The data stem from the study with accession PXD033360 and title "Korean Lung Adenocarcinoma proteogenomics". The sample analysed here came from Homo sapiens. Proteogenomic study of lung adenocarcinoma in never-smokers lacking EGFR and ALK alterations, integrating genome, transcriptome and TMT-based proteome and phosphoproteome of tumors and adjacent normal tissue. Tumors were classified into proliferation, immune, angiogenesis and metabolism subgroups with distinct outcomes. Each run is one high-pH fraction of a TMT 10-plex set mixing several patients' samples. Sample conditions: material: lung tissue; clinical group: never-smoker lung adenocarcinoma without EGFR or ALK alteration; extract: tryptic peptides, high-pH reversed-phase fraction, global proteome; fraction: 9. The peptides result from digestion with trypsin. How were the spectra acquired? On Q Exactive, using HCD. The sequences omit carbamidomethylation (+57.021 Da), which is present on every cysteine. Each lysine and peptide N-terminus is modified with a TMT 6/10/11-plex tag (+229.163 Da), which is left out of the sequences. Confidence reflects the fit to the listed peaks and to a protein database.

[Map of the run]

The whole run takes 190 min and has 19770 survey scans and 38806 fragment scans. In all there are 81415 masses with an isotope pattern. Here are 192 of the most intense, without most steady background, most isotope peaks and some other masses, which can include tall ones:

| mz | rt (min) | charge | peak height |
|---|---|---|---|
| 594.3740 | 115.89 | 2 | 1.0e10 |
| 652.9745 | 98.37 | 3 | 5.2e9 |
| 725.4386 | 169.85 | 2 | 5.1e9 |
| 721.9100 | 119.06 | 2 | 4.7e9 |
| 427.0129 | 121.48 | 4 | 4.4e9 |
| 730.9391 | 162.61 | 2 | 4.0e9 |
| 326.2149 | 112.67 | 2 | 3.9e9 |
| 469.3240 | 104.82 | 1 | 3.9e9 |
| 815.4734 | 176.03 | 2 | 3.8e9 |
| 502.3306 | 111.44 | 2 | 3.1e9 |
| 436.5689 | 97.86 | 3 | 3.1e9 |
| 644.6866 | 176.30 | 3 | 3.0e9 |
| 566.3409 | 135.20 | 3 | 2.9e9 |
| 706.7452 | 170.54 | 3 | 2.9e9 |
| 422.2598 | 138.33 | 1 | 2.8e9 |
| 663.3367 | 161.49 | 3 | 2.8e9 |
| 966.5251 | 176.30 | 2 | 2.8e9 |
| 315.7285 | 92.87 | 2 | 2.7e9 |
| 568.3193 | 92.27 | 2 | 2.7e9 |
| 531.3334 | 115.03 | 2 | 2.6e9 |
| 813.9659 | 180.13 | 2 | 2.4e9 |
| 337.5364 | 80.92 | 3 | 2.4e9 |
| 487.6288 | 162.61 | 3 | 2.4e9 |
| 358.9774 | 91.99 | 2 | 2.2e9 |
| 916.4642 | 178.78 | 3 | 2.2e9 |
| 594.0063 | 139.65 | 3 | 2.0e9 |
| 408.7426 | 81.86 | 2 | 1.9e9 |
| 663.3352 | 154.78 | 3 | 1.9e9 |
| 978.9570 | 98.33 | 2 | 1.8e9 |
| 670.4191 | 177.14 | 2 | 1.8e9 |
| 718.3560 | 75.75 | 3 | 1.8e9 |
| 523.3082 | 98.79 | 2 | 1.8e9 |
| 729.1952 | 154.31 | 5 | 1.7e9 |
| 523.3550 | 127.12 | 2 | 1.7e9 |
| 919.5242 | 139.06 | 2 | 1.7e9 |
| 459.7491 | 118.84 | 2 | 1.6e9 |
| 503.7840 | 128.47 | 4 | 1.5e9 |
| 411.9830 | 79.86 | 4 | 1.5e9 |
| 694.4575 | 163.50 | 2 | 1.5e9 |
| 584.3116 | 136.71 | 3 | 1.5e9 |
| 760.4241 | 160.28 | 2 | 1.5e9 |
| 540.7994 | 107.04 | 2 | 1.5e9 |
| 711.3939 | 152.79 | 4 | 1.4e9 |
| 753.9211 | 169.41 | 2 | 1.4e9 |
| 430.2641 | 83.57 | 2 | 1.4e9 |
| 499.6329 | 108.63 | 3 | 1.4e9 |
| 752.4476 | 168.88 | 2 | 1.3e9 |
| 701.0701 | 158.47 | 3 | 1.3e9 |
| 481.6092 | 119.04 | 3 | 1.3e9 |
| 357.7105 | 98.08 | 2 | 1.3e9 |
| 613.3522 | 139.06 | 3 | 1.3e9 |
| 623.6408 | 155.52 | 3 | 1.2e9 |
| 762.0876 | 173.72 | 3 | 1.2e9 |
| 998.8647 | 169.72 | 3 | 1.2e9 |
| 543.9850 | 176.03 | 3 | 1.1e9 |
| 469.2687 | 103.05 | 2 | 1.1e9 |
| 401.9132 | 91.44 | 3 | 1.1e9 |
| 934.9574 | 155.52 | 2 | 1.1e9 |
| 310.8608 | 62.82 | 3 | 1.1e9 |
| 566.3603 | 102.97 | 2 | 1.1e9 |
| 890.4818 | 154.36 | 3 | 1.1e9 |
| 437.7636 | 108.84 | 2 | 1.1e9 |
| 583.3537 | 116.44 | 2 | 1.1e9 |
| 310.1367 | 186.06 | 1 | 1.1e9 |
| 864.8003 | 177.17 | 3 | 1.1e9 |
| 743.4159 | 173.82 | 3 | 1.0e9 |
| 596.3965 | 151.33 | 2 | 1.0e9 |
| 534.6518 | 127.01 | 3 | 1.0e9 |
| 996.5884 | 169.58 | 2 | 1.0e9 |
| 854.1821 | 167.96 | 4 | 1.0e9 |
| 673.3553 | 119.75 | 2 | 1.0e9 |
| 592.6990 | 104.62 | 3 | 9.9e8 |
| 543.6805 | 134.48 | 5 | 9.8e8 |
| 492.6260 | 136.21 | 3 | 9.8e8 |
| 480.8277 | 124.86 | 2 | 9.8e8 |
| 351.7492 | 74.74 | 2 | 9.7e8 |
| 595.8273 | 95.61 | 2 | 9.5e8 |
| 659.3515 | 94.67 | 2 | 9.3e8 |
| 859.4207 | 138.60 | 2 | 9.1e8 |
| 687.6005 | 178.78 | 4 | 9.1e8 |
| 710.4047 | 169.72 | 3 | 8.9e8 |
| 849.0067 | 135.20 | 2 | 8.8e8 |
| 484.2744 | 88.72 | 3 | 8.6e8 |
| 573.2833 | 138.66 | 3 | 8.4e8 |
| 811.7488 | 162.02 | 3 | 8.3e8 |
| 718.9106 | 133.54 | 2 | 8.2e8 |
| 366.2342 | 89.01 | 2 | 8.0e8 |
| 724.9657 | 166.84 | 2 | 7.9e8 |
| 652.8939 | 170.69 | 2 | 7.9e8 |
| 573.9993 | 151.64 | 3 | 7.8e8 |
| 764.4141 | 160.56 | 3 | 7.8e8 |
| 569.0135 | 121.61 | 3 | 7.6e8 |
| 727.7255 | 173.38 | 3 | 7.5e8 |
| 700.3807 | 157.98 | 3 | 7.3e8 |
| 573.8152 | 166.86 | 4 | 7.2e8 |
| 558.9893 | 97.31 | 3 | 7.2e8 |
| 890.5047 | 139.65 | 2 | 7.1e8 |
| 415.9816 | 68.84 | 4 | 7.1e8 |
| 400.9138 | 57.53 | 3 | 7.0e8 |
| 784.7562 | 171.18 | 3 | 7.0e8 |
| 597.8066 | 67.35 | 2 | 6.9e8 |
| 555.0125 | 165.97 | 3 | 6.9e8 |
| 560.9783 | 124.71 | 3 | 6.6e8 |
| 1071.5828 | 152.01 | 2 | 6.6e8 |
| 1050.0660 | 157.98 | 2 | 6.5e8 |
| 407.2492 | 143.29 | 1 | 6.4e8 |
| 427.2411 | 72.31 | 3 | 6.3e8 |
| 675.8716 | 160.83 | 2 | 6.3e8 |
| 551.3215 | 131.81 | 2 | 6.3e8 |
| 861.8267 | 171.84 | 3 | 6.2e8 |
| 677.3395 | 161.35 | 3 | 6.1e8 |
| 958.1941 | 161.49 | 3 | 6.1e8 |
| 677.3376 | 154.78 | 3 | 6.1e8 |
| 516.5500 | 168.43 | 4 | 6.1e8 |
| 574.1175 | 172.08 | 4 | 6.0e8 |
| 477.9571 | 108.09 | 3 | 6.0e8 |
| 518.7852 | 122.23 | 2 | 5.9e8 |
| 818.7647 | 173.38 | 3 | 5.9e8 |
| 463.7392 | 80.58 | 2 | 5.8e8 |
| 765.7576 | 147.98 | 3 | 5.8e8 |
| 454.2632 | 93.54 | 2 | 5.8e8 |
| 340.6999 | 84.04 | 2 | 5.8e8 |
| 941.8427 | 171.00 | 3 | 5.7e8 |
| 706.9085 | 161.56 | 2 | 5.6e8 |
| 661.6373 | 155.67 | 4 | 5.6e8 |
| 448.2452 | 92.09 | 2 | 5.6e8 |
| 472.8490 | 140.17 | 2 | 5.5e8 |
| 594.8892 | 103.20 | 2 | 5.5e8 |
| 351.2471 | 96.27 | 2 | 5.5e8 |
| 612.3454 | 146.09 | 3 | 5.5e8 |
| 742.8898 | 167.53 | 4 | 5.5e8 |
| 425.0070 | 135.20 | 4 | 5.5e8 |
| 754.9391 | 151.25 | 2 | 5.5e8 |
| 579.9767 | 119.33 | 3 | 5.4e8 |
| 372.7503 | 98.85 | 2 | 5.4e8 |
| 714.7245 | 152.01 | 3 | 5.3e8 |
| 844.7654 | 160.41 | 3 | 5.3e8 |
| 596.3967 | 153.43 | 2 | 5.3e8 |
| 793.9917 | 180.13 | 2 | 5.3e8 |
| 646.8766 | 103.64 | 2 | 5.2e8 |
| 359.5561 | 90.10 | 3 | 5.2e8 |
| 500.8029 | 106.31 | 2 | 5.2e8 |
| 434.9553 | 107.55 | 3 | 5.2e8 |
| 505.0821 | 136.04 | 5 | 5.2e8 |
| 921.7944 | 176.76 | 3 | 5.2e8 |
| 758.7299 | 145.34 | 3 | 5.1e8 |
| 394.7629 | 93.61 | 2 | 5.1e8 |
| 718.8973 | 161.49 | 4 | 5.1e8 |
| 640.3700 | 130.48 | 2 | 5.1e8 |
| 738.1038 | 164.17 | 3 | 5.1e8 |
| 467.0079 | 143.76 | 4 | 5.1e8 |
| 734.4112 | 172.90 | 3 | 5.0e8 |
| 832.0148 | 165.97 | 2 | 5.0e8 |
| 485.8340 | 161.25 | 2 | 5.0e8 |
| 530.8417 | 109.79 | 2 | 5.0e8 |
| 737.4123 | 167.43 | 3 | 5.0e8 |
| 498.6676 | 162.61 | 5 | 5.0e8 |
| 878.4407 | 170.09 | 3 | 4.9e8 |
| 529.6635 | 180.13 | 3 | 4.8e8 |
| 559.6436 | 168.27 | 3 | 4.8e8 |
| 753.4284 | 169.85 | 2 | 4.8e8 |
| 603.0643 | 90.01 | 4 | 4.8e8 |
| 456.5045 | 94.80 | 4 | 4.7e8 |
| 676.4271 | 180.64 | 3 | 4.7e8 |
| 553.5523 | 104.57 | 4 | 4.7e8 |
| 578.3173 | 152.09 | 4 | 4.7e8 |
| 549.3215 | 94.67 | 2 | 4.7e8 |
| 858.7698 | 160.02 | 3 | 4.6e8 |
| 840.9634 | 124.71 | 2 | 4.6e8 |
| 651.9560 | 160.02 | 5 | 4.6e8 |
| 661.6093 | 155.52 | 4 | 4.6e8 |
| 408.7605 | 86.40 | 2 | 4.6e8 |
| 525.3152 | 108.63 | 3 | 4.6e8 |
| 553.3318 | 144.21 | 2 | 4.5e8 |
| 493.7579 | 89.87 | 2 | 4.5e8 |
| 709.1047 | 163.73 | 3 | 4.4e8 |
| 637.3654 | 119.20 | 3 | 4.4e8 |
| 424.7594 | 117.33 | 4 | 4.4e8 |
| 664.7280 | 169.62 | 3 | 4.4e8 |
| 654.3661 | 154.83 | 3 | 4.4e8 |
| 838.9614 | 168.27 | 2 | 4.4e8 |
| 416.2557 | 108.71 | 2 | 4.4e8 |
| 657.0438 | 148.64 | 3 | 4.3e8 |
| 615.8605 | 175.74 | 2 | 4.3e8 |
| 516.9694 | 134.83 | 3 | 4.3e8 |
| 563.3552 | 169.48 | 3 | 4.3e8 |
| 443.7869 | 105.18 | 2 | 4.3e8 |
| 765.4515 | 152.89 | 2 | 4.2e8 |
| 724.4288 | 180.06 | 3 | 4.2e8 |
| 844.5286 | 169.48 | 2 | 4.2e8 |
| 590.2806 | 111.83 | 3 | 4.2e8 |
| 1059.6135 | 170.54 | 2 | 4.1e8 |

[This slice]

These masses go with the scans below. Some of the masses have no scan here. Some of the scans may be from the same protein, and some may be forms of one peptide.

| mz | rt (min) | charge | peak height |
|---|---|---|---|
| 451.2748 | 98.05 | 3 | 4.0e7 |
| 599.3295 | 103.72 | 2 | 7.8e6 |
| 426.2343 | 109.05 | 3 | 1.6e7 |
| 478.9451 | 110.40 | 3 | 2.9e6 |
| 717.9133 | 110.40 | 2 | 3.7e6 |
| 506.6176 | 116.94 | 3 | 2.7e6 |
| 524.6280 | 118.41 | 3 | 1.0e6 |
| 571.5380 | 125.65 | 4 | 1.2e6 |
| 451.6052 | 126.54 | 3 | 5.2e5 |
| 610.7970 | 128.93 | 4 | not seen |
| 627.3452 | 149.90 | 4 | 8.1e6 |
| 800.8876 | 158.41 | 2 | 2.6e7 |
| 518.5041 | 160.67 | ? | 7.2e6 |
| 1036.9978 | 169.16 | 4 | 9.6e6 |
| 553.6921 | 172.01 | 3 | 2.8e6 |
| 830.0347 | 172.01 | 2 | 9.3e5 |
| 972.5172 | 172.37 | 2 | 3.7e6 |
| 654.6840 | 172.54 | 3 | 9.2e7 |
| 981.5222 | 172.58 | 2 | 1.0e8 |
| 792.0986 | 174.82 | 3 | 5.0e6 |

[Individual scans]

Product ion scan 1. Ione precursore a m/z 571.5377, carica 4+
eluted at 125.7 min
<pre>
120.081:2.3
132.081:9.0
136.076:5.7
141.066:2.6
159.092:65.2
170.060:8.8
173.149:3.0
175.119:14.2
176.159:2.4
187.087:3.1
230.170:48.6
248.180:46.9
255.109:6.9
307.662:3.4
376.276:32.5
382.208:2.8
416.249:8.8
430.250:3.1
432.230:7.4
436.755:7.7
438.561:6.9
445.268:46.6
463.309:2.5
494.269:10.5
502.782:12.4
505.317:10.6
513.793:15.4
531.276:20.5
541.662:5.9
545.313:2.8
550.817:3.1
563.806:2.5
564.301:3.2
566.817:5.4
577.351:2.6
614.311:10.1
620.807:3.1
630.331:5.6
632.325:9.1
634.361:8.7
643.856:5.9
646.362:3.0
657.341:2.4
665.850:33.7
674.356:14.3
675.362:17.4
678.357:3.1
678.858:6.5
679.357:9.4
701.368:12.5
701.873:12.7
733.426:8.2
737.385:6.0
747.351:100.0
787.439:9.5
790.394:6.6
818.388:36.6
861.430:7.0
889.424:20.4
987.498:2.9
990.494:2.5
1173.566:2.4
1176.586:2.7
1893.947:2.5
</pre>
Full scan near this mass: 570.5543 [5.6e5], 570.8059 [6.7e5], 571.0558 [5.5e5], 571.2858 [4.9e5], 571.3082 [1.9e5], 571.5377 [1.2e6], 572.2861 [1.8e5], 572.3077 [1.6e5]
Putative peptide: WDTDAAWGM[+15.9949]DRVEEK - 0.90
Ions assigned: 159.092 [imm. W], 230.170 [cleaved tag], 376.276 [y(1)], 416.249 [b(1)], 436.755 [y(5)-NH3(2+)], 445.268 [y(5)(2+)], 494.269 [y(6)-NH3(2+)], 502.782 [y(6)(2+)], 505.317 [y(2)], 531.276 [b(2)], 614.311 [b(3)-H2O], 632.325 [b(3)], 634.361 [y(3)], 733.426 [y(4)], 747.351 [b(4)], 790.394 [a(5)], 818.388 [b(5)], 861.430 [a(6)], 889.424 [b(6)]

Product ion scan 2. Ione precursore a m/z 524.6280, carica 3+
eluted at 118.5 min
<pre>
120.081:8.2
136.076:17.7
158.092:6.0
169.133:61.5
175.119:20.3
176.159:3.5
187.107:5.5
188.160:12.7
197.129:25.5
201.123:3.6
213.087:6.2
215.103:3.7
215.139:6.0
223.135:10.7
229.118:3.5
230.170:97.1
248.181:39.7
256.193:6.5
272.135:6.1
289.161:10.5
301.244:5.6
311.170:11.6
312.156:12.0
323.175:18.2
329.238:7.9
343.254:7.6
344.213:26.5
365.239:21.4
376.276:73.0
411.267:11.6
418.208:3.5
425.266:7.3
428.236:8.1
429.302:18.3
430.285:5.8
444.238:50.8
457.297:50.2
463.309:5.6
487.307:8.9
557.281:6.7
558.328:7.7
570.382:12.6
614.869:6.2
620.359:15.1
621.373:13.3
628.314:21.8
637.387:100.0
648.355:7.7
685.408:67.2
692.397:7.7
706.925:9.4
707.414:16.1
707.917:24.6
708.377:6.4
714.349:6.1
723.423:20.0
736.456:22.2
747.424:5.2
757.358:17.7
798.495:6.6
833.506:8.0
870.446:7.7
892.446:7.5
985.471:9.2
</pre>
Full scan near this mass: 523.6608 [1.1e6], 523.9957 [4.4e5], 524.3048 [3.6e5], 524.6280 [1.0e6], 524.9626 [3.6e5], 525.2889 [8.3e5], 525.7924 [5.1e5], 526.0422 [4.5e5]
Putative peptide: GGIIDLEAERNR - 0.99
Ions assigned: 158.092 [y(1)-NH3], 175.119 [y(1)], 223.135 [y(3)(2+)], 230.170 [cleaved tag], 272.135 [y(2)-NH3], 289.161 [y(2)], 323.175 [y(5)(2+)], 344.213 [b(2)], 428.236 [y(3)-NH3], 429.302 [a(3)], 444.238 [y(7)(2+)], 457.297 [b(3)], 557.281 [y(4)-NH3], 570.382 [b(4)], 628.314 [y(5)-NH3], 685.408 [b(5)], 757.358 [y(6)-NH3], 798.495 [b(6)], 870.446 [y(7)-NH3], 985.471 [y(8)-NH3]

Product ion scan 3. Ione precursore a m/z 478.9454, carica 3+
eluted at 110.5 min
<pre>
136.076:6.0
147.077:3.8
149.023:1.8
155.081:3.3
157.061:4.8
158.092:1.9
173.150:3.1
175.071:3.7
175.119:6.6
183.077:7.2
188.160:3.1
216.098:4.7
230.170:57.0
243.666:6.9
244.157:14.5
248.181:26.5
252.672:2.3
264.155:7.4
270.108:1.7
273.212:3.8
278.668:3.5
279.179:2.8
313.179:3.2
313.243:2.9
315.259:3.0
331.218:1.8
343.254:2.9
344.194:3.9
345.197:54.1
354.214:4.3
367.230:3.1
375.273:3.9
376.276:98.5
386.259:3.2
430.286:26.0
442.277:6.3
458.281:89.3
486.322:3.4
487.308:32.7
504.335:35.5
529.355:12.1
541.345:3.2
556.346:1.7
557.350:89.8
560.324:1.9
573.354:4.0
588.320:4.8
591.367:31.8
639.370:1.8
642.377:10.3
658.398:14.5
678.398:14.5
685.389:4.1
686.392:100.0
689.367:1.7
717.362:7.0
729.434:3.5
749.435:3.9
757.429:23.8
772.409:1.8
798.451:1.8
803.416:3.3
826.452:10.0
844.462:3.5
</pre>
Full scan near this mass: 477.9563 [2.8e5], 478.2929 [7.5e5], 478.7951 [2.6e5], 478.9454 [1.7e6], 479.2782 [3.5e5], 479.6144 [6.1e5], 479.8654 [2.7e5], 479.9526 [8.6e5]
Putative peptide: DIVEASSQK - 0.99
Ions assigned: 147.077 [int(SS-CO)], 157.061 [int(SS-H2O)], 175.071 [int(SS)], 216.098 [int(SQ)], 230.170 [cleaved tag], 244.157 [y(2)-NH3(2+)], 252.672 [y(2)(2+)], 345.197 [b(1)], 376.276 [y(1)], 430.286 [a(2)], 458.281 [b(2)], 486.322 [y(2)-H2O], 487.308 [y(2)-NH3], 504.335 [y(2)], 529.355 [a(3)], 557.350 [b(3)], 573.354 [y(3)-H2O], 591.367 [y(3)], 658.398 [a(4)], 678.398 [y(4)], 686.392 [b(4)], 729.434 [a(5)], 749.435 [y(5)], 757.429 [b(5)], 826.452 [b(6)-H2O], 844.462 [b(6)]

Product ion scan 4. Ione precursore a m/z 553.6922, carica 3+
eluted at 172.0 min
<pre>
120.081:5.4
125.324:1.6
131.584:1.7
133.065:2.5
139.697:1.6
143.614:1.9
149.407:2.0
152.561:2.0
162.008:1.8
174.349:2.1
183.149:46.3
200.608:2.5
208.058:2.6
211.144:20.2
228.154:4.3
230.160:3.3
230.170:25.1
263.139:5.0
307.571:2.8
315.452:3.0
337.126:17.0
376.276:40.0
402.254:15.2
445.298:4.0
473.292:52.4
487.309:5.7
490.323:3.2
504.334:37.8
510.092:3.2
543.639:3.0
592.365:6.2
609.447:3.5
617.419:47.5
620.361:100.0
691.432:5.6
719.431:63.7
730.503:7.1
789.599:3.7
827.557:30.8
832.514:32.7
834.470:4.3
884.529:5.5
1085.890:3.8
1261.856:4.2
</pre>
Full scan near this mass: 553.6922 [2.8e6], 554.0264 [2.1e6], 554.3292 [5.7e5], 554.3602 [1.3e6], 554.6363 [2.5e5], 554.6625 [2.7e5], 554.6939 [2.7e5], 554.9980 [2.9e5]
Putative peptide: TAAFVLPILQK - 0.99
Ions assigned: 120.081 [imm. F], 183.149 [int(LP-CO)], 211.144 [int(LP)], 230.170 [cleaved tag], 376.276 [y(1)], 402.254 [b(2)], 445.298 [a(3)], 473.292 [b(3)], 487.309 [y(2)-NH3], 504.334 [y(2)], 592.365 [a(4)], 617.419 [y(3)], 620.361 [b(4)], 691.432 [a(5)], 719.431 [b(5)], 730.503 [y(4)], 827.557 [y(5)], 832.514 [b(6)]

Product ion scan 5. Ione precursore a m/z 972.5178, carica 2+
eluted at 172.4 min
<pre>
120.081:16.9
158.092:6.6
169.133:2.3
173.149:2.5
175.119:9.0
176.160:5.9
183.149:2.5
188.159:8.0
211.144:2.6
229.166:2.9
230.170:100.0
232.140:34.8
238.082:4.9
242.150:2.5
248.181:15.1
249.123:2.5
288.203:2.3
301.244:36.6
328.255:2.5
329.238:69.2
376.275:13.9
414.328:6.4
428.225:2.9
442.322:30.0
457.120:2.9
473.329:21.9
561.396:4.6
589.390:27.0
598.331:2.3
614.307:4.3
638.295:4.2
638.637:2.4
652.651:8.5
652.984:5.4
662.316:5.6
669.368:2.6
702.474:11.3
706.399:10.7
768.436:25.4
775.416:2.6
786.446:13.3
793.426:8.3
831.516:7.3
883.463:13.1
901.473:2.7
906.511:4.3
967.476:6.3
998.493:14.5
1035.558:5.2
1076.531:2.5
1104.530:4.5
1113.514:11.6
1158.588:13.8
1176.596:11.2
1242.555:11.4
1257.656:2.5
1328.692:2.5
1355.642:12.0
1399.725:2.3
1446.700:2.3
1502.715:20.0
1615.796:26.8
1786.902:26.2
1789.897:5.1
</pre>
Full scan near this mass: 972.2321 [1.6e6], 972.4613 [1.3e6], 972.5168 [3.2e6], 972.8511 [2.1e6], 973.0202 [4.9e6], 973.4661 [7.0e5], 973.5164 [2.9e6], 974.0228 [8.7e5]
Putative peptide: VIFLEDDDVAAVVD[-18.0106]GR - 0.50; or VIFLEDDD[-18.0106]VAAVVDGR - 0.30; or VIFLEDD[-18.0106]DVAAVVDGR - 0.10; or another sequence or form - 0.10
Ions assigned for the first candidate: 120.081 [imm. F], 158.092 [y(1)-NH3], 175.119 [y(1)], 230.170 [cleaved tag], 232.140 [y(2)], 242.150 [int(VAA)], 301.244 [a(1)], 329.238 [b(1)], 414.328 [a(2)], 428.225 [y(4)], 442.322 [b(2)], 561.396 [a(3)], 589.390 [b(3)], 598.331 [y(6)], 669.368 [y(7)], 702.474 [b(4)], 768.436 [y(8)], 831.516 [b(5)], 883.463 [y(9)], 998.493 [y(10)], 1113.514 [y(11)], 1158.588 [b(8)-H2O], 1176.596 [b(8)], 1242.555 [y(12)], 1257.656 [b(9)-H2O], 1328.692 [b(10)-H2O], 1355.642 [y(13)], 1399.725 [b(11)-H2O], 1502.715 [y(14)], 1615.796 [y(15)]

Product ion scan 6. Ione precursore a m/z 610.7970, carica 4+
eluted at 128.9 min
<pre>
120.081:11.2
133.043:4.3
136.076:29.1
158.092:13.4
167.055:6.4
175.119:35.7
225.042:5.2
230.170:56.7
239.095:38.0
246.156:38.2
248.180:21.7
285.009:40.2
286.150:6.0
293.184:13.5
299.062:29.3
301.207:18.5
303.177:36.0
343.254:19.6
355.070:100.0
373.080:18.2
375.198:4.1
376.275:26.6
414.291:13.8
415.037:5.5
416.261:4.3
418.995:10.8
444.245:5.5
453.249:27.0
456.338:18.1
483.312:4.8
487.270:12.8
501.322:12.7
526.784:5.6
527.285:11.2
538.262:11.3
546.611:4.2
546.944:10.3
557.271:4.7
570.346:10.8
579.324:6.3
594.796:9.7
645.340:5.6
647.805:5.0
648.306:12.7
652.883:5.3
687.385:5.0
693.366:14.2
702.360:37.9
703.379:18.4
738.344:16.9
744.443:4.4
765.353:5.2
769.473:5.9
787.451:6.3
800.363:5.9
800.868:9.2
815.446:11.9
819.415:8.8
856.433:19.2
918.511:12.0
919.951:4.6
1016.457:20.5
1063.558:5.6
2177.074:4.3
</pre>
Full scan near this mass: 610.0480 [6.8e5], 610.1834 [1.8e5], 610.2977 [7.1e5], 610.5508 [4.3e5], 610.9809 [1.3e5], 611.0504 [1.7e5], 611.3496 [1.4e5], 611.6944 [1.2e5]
Putative peptide: AISSDM[+15.9949]FFGREVDAEYEAR selected as M+2 - 0.99
Ions assigned: 120.081 [imm. F], 136.076 [imm. Y], 158.092 [y(1)-NH3], 175.119 [y(1)], 230.170 [cleaved tag], 246.156 [y(2)], 301.207 [b(1)], 375.198 [y(3)], 414.291 [b(2)], 483.312 [b(3)-H2O], 501.322 [b(3)], 538.262 [y(4)], 570.346 [b(4)-H2O], 647.805 [y(11)(2+)], 648.306 [y(11)(2+) isotope], 703.379 [b(5)], 738.344 [y(6)]

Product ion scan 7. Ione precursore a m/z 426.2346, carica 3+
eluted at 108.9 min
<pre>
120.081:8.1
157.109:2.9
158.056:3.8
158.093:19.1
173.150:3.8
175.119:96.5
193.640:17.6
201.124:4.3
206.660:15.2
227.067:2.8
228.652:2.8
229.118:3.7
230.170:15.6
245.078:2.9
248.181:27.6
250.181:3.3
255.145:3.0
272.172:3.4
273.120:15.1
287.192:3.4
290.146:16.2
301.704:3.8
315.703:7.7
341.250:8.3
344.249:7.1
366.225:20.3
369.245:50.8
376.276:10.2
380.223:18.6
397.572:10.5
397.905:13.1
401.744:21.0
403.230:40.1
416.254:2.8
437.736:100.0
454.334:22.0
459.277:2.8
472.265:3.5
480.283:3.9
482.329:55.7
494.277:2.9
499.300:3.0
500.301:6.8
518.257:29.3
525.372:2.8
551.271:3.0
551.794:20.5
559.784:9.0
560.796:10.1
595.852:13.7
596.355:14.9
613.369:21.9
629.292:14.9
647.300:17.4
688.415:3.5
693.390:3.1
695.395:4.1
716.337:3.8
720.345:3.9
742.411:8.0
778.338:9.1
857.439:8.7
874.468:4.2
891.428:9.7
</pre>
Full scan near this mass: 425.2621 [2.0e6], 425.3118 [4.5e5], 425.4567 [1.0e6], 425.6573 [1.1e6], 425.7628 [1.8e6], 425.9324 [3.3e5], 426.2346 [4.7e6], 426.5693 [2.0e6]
Putative peptide: RLMEDLDR - 0.99
Ions assigned: 157.109 [y(1)-H2O], 158.093 [y(1)-NH3], 175.119 [y(1)], 193.640 [b(1)(2+)], 201.124 [int(DL-CO)], 227.067 [int(ED-H2O)], 229.118 [int(DL)], 230.170 [cleaved tag], 245.078 [int(ED)], 250.181 [b(2)(2+)], 273.120 [y(2)-NH3], 290.146 [y(2)], 315.703 [b(3)(2+)], 380.223 [b(4)(2+)], 403.230 [y(3)], 437.736 [b(5)(2+)], 482.329 [b(2)-NH3], 494.277 [b(6)(2+)], 518.257 [y(4)], 551.794 [b(7)(2+)], 613.369 [b(3)-NH3], 629.292 [y(5)-H2O], 647.300 [y(5)], 742.411 [b(4)-NH3], 778.338 [y(6)], 857.439 [b(5)-NH3], 874.468 [b(5)], 891.428 [y(7)]

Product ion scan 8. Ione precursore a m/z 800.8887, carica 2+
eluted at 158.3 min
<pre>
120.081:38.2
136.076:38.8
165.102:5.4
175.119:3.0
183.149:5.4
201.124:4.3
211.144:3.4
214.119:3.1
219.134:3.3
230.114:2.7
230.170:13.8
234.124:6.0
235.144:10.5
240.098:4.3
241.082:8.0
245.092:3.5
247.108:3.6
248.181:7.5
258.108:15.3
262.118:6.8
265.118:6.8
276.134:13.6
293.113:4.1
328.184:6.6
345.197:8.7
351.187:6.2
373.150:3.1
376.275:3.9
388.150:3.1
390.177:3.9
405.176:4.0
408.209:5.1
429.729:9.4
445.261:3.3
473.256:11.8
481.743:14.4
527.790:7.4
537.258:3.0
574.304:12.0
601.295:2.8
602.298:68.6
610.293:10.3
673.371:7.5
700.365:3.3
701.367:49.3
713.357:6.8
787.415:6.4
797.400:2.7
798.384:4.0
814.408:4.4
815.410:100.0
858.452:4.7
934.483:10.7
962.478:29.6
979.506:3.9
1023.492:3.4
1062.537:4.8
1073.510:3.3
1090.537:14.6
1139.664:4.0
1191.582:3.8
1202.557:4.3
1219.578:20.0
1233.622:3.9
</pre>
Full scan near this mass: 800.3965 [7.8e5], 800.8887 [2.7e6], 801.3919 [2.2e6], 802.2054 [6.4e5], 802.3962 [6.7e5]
Putative peptide: DQEVNFQEYVT - 0.99
Ions assigned: 120.081 [imm. F], 136.076 [imm. Y], 201.124 [y(2)-H2O], 214.119 [int(VN)], 219.134 [y(2)], 230.114 [int(QE-CO)], 230.170 [cleaved tag], 234.124 [int(NF-CO)], 240.098 [int(QE-H2O)], 258.108 [int(QE)], 262.118 [int(NF)], 265.118 [int(EY-CO)], 276.134 [int(FQ)], 293.113 [int(EY)], 345.197 [b(1)], 390.177 [int(NFQ)], 405.176 [int(FQE)], 445.261 [a(2)], 473.256 [b(2)], 574.304 [a(3)], 602.298 [b(3)], 673.371 [a(4)], 701.367 [b(4)], 787.415 [a(5)], 797.400 [b(5)-H2O], 798.384 [b(5)-NH3], 815.410 [b(5)], 934.483 [a(6)], 962.478 [b(6)], 1062.537 [a(7)], 1073.510 [b(7)-NH3], 1090.537 [b(7)], 1191.582 [a(8)], 1202.557 [b(8)-NH3], 1219.578 [b(8)]

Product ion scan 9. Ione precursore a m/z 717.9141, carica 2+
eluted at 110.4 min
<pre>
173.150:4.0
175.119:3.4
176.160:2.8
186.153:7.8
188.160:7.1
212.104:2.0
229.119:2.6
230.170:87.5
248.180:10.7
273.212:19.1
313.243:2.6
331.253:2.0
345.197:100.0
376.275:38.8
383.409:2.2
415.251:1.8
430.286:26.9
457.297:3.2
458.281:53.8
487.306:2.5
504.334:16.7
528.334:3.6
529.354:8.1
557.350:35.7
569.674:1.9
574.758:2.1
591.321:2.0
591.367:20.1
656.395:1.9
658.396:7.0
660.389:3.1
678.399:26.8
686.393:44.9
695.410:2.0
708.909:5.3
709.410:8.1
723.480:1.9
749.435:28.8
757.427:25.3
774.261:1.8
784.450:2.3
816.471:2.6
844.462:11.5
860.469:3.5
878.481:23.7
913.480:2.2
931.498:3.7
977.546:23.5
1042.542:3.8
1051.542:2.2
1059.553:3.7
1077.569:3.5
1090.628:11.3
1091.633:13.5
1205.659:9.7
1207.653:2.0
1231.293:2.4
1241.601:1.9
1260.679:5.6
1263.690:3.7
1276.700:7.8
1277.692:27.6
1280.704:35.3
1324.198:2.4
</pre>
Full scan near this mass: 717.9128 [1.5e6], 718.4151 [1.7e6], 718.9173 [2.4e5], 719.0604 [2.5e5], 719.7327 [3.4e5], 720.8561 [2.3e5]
Same neutral mass as scan 3, at another charge and at about the same time. Shared peaks include that scan's b(4), b(5), b(6), y(1), y(2), y(3), y(4) and y(5).
Putative peptide: DIVEASSQK - 0.99
Ions assigned: 229.119 [int(VE)], 230.170 [cleaved tag], 345.197 [b(1)], 376.275 [y(1)], 430.286 [a(2)], 458.281 [b(2)], 487.306 [y(2)-NH3], 504.334 [y(2)], 529.354 [a(3)], 557.350 [b(3)], 591.367 [y(3)], 658.396 [a(4)], 660.389 [y(4)-H2O], 678.399 [y(4)], 686.393 [b(4)], 708.909 [p-H2O(2+)], 709.410 [p-H2O(2+) isotope], 749.435 [y(5)], 757.427 [b(5)], 816.471 [a(6)], 844.462 [b(6)], 860.469 [y(6)-H2O], 878.481 [y(6)], 913.480 [b(7)-H2O], 931.498 [b(7)], 977.546 [y(7)], 1059.553 [b(8)], 1090.628 [y(8)], 1091.633 [y(8) isotope]

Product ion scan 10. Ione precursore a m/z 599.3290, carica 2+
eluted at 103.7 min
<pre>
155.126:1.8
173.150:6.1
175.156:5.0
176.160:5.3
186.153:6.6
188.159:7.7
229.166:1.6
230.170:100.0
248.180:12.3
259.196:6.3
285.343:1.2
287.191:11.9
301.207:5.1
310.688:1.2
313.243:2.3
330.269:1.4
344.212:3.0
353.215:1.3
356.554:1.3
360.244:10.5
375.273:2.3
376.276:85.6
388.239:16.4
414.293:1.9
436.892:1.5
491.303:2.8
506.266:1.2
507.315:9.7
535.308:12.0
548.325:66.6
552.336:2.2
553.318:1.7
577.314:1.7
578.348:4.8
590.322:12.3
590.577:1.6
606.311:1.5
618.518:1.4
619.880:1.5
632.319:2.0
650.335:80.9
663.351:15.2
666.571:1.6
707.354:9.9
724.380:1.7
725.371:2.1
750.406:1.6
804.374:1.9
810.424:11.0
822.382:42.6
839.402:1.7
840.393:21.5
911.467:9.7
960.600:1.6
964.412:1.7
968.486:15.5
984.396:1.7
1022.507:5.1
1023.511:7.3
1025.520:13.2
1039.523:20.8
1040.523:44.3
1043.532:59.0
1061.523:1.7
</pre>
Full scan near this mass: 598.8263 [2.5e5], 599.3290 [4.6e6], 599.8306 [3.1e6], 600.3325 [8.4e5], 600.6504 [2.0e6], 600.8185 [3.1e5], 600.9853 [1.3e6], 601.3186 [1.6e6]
Putative peptide: GTFDGDK - 0.99
Ions assigned: 230.170 [cleaved tag], 259.196 [a(1)], 287.191 [b(1)], 360.244 [a(2)], 376.276 [y(1)], 388.239 [b(2)], 491.303 [y(2)], 507.315 [a(3)], 535.308 [b(3)], 548.325 [y(3)], 590.322 [p-H2O(2+)], 632.319 [b(4)-H2O], 650.335 [b(4)], 663.351 [y(4)], 707.354 [b(5)], 804.374 [b(6)-H2O], 810.424 [y(5)], 822.382 [b(6)], 911.467 [y(6)]

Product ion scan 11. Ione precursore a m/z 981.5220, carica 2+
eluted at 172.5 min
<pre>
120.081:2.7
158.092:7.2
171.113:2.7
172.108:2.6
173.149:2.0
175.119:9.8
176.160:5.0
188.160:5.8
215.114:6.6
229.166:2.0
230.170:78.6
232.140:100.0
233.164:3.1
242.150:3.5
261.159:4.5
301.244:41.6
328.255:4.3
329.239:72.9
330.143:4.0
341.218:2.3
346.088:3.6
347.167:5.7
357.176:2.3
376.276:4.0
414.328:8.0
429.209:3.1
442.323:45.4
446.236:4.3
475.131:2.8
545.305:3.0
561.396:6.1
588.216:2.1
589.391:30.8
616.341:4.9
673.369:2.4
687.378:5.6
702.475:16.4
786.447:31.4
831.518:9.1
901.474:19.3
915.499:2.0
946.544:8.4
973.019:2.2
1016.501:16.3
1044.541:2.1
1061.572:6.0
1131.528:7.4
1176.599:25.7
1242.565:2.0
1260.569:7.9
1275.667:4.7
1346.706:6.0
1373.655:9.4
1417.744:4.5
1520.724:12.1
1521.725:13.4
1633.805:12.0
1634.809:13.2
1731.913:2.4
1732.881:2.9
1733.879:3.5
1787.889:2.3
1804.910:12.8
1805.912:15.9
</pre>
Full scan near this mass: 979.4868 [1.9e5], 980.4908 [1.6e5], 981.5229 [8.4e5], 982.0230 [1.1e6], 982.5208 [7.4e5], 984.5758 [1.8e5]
Putative peptide: VIFLEDDDVAAVVDGR - 0.99
Ions assigned: 120.081 [imm. F], 158.092 [y(1)-NH3], 171.113 [int(VA)], 175.119 [y(1)], 215.114 [y(2)-NH3], 230.170 [cleaved tag], 232.140 [y(2)], 233.164 [int(IF-CO)], 242.150 [int(VAA)], 261.159 [int(IF)], 301.244 [a(1)], 329.239 [b(1)], 330.143 [y(3)-NH3], 341.218 [int(VAAV)], 346.088 [int(DDD)], 347.167 [y(3)], 357.176 [int(DVAA)], 414.328 [a(2)], 429.209 [y(4)-NH3], 442.323 [b(2)], 446.236 [y(4)], 475.131 [int(EDDD)], 545.305 [y(5)], 561.396 [a(3)], 589.391 [b(3)], 616.341 [y(6)], 687.378 [y(7)], 702.475 [b(4)], 786.447 [y(8)], 831.518 [b(5)], 901.474 [y(9)], 946.544 [b(6)], 1016.501 [y(10)], 1061.572 [b(7)], 1131.528 [y(11)], 1176.599 [b(8)], 1242.565 [y(12)-H2O], 1260.569 [y(12)], 1275.667 [b(9)], 1346.706 [b(10)], 1373.655 [y(13)], 1417.744 [b(11)], 1520.724 [y(14)], 1521.725 [y(14) isotope], 1633.805 [y(15)], 1634.809 [y(15) isotope]

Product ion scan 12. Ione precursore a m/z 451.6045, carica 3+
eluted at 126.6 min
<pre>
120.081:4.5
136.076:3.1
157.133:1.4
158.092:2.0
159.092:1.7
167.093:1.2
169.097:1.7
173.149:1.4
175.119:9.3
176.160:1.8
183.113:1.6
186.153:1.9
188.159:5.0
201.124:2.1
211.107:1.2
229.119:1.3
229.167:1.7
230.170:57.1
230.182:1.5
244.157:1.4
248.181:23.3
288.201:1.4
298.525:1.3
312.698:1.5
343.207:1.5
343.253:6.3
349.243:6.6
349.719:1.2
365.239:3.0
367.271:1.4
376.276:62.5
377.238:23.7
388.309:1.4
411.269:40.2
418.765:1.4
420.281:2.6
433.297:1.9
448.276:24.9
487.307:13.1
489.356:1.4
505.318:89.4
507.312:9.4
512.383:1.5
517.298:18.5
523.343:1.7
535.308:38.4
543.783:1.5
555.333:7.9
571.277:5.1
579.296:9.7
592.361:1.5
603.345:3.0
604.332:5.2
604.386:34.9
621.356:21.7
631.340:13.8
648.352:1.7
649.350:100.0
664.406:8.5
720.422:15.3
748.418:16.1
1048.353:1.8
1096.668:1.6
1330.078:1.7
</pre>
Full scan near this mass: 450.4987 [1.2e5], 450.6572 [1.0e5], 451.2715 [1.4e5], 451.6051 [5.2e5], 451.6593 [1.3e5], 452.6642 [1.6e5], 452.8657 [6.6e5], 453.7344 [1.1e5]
Putative peptide: FASNVVEK selected as M+1 - 0.99
Ions assigned: 120.081 [imm. F], 201.124 [int(VE-CO)], 211.107 [int(VE-H2O)], 229.119 [int(VE)], 230.170 [cleaved tag], 244.157 [y(2)-H2O(2+)], 349.243 [a(1)], 376.276 [y(1)], 377.238 [b(1)], 420.281 [a(2)], 448.276 [b(2)], 487.307 [y(2)-H2O], 505.318 [y(2)], 507.312 [a(3)], 517.298 [b(3)-H2O], 535.308 [b(3)], 604.386 [y(3)], 621.356 [a(4)], 631.340 [b(4)-H2O], 649.350 [b(4)], 720.422 [a(5)], 748.418 [b(5)]

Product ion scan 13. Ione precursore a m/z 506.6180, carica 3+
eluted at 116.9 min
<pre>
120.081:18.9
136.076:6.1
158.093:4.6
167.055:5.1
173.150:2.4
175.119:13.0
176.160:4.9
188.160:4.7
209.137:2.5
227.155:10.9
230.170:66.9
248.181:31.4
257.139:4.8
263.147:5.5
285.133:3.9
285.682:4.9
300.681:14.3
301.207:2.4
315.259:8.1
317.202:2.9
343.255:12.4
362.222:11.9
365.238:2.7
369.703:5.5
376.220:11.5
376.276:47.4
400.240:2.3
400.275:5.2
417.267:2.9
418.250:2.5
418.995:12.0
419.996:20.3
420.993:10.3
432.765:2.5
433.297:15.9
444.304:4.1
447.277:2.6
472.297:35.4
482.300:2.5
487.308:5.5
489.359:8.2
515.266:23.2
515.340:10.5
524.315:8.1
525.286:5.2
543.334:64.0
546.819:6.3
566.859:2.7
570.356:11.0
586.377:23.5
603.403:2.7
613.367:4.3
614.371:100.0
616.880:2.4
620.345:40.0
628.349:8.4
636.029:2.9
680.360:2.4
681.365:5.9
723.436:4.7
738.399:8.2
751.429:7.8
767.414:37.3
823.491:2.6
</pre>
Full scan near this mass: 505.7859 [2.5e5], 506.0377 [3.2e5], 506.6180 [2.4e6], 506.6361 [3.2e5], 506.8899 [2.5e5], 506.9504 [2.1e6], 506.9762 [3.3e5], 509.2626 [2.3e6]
Putative peptide: LEAAHFDEK - 0.99
Ions assigned: 120.081 [imm. F], 230.170 [cleaved tag], 257.139 [int(HF-CO)], 285.133 [int(HF)], 315.259 [a(1)], 343.255 [b(1)], 376.220 [b(5)(2+)], 376.276 [y(1)], 444.304 [a(2)], 472.297 [b(2)], 487.308 [y(2)-H2O], 515.266 [y(7)-NH3(2+)], 515.340 [a(3)], 543.334 [b(3)], 586.377 [a(4)], 614.371 [b(4)], 620.345 [y(3)], 723.436 [a(5)], 751.429 [b(5)], 767.414 [y(4)]

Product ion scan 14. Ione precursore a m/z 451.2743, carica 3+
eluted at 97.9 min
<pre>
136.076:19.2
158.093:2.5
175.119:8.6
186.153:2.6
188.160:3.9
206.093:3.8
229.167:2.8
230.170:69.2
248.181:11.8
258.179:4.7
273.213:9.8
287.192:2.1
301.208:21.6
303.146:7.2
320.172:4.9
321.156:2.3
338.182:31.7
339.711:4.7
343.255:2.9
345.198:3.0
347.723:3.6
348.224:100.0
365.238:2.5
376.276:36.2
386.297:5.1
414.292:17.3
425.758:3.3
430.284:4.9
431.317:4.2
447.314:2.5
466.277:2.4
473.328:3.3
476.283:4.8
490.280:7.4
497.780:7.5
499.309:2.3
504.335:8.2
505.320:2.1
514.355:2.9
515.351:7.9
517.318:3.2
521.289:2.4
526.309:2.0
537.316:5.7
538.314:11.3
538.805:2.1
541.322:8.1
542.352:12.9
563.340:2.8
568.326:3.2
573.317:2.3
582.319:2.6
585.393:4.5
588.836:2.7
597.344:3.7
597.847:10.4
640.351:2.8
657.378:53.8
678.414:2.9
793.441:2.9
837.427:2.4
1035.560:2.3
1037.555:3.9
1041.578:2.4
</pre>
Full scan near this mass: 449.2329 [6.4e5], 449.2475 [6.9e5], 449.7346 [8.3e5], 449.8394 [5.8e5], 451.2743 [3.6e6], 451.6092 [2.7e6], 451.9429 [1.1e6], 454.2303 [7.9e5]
Putative peptide: ALQDYRK - 0.95
Ions assigned: 136.076 [imm. Y], 230.170 [cleaved tag], 258.179 [y(2)-NH3(2+)], 273.213 [a(1)], 301.208 [b(1)], 320.172 [int(YR)], 339.711 [y(3)-NH3(2+)], 348.224 [y(3)(2+)], 376.276 [y(1)], 386.297 [a(2)], 414.292 [b(2)], 514.355 [a(3)], 515.351 [y(2)-NH3], 526.309 [y(6)(2+)], 542.352 [b(3)], 640.351 [b(4)-NH3], 657.378 [b(4)], 678.414 [y(3)-NH3], 793.441 [y(4)-NH3]

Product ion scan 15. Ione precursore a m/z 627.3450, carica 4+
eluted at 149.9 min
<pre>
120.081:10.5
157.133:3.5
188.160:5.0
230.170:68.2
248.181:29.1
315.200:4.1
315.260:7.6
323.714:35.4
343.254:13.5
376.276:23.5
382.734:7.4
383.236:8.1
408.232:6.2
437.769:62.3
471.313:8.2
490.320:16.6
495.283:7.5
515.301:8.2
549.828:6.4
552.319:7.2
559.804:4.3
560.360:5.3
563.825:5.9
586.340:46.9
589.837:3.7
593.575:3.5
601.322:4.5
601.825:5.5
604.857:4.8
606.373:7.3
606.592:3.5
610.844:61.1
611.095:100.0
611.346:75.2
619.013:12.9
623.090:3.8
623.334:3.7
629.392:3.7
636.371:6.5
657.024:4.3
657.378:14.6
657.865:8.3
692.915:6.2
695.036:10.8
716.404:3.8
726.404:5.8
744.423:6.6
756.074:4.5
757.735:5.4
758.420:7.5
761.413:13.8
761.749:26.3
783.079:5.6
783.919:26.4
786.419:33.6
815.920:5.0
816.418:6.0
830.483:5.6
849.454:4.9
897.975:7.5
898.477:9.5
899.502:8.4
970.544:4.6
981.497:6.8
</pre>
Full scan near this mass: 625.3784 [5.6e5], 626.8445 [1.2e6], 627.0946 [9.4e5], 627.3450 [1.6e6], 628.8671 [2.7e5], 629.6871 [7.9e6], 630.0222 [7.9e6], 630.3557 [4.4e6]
Putative peptide: LQDAEIARLM[+15.9949]EDLDRNK selected as M+2 - 0.99
Ions assigned: 230.170 [cleaved tag], 315.200 [y(3)-NH3(2+)], 315.260 [a(1)], 323.714 [y(3)(2+)], 343.254 [b(1)], 376.276 [y(1)], 437.769 [y(5)(2+)], 471.313 [b(2)], 490.320 [y(2)], 495.283 [y(6)(2+)], 559.804 [y(7)(2+)], 563.825 [b(8)(2+)], 586.340 [b(3)], 610.844 [p-CH4SO(4+)], 611.095 [p-CH4SO(4+) isotope], 611.346 [p-CH4SO(4+) 2nd isotope], 629.392 [y(3)-NH3], 657.378 [b(4)], 744.423 [y(4)-NH3], 758.420 [a(5)], 786.419 [b(5)], 815.920 [b(12)(2+)], 816.418 [b(12)(2+) isotope], 899.502 [b(6)], 970.544 [b(7)]

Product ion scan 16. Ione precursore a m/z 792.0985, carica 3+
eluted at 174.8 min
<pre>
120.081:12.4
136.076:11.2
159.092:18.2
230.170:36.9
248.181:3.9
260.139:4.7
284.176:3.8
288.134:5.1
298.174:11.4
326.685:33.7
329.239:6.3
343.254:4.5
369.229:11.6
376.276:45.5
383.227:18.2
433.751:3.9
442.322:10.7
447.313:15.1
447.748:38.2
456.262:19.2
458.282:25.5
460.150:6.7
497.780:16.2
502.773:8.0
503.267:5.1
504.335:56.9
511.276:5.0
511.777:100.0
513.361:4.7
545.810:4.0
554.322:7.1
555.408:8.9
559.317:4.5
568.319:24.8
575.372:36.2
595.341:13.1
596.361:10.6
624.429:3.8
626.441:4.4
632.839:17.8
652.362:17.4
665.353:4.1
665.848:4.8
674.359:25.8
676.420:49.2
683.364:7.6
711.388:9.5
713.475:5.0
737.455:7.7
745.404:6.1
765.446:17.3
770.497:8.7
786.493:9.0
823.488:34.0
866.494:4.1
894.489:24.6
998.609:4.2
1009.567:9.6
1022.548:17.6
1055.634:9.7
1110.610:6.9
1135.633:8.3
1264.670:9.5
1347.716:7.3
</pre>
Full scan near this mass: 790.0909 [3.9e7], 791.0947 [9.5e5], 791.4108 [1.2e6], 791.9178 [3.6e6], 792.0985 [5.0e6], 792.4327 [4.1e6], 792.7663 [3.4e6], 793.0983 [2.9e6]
Putative peptide: IDHGLEQLETWFTAGAK - 0.99
Ions assigned: 120.081 [imm. F], 159.092 [imm. W], 230.170 [cleaved tag], 260.139 [int(TW-CO)], 288.134 [int(TW)], 298.174 [b(3)(2+)], 326.685 [b(4)(2+)], 343.254 [b(1)], 376.276 [y(1)], 383.227 [b(5)(2+)], 447.313 [y(2)], 447.748 [b(6)(2+)], 458.282 [b(2)], 502.773 [b(7)-H2O(2+)], 503.267 [b(7)-NH3(2+)], 504.335 [y(3)], 511.777 [b(7)(2+)], 559.317 [b(8)-H2O(2+)], 568.319 [b(8)(2+)], 575.372 [y(4)], 595.341 [b(3)], 632.839 [b(9)(2+)], 652.362 [b(4)], 674.359 [b(10)-H2O(2+)], 676.420 [y(5)], 683.364 [b(10)(2+)], 737.455 [a(5)], 765.446 [b(5)], 823.488 [y(6)], 866.494 [a(6)], 894.489 [b(6)], 1009.567 [y(7)], 1022.548 [b(7)], 1110.610 [y(8)], 1135.633 [b(8)], 1264.670 [b(9)], 1347.716 [b(10)-H2O]

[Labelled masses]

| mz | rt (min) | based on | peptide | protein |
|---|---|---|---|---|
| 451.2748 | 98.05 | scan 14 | ALQDYRK | PSMC6 |
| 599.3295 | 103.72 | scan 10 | GTFDGDK | PUM1 |
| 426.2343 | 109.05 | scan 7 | RLMEDLDR | S100A6 |
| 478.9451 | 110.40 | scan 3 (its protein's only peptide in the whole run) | DIVEASSQK | CMTR1 (rests on one peptide) |
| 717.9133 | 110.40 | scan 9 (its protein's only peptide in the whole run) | DIVEASSQK | CMTR1 (rests on one peptide) |
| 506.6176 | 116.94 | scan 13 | LEAAHFDEK | DDX49 |
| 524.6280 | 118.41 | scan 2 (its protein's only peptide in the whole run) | GGIIDLEAERNR | RNF25 (rests on one peptide) |
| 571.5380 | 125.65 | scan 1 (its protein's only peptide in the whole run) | WDTDAAWGM[+15.9949]DRVEEK | ARFGAP2 (rests on one peptide) |
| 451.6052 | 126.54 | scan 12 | FASNVVEK selected as M+1 | PUM1 (or a close relative) |
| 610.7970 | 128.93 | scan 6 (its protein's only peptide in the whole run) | AISSDM[+15.9949]FFGREVDAEYEAR selected as M+2 | ARFGAP2 (rests on one peptide) |
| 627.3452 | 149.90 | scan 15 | LQDAEIARLM[+15.9949]EDLDRNK selected as M+2 | S100A6 |
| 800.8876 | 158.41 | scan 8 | DQEVNFQEYVT | S100A6 |
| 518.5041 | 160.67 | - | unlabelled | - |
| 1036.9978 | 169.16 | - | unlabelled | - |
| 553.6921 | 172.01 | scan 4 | TAAFVLPILQK | DDX49 |
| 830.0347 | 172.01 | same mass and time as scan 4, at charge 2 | TAAFVLPILQK | DDX49 |
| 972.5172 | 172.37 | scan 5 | VIFLEDDDVAAVVD[-18.0106]GR (site uncertain) | GFPT1 |
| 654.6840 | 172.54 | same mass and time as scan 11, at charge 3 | VIFLEDDDVAAVVDGR | GFPT1 |
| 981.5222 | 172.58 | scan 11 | VIFLEDDDVAAVVDGR | GFPT1 |
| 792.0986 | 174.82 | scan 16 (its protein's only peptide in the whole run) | IDHGLEQLETWFTAGAK | STAT2 (rests on one peptide) |

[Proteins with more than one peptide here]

- Scans 1 and 6: 2 peptides of ADP-ribosylation factor GTPase-activating protein 2 (ARFGAP2, Q8N6H7). These scans cover residues 373-387 and 430-448 of its 521 residues.
- Scans 4 and 13: 2 peptides of Probable ATP-dependent RNA helicase DDX49 (DDX49, Q9Y6V7). These scans cover residues 53-63 and 399-407 of its 483 residues.
- Scans 7, 8 and 15: 3 peptides of Protein S100-A6 (S100A6, P06703). These scans cover residues 48-75 of its 90 residues.
- Scans 10 and 12: 2 peptides of Pumilio homolog 1 (PUM1, Q14671). These scans cover residues 259-265 and 1077-1084 of its 1186 residues. 1 of the peptides could also come from a close relative.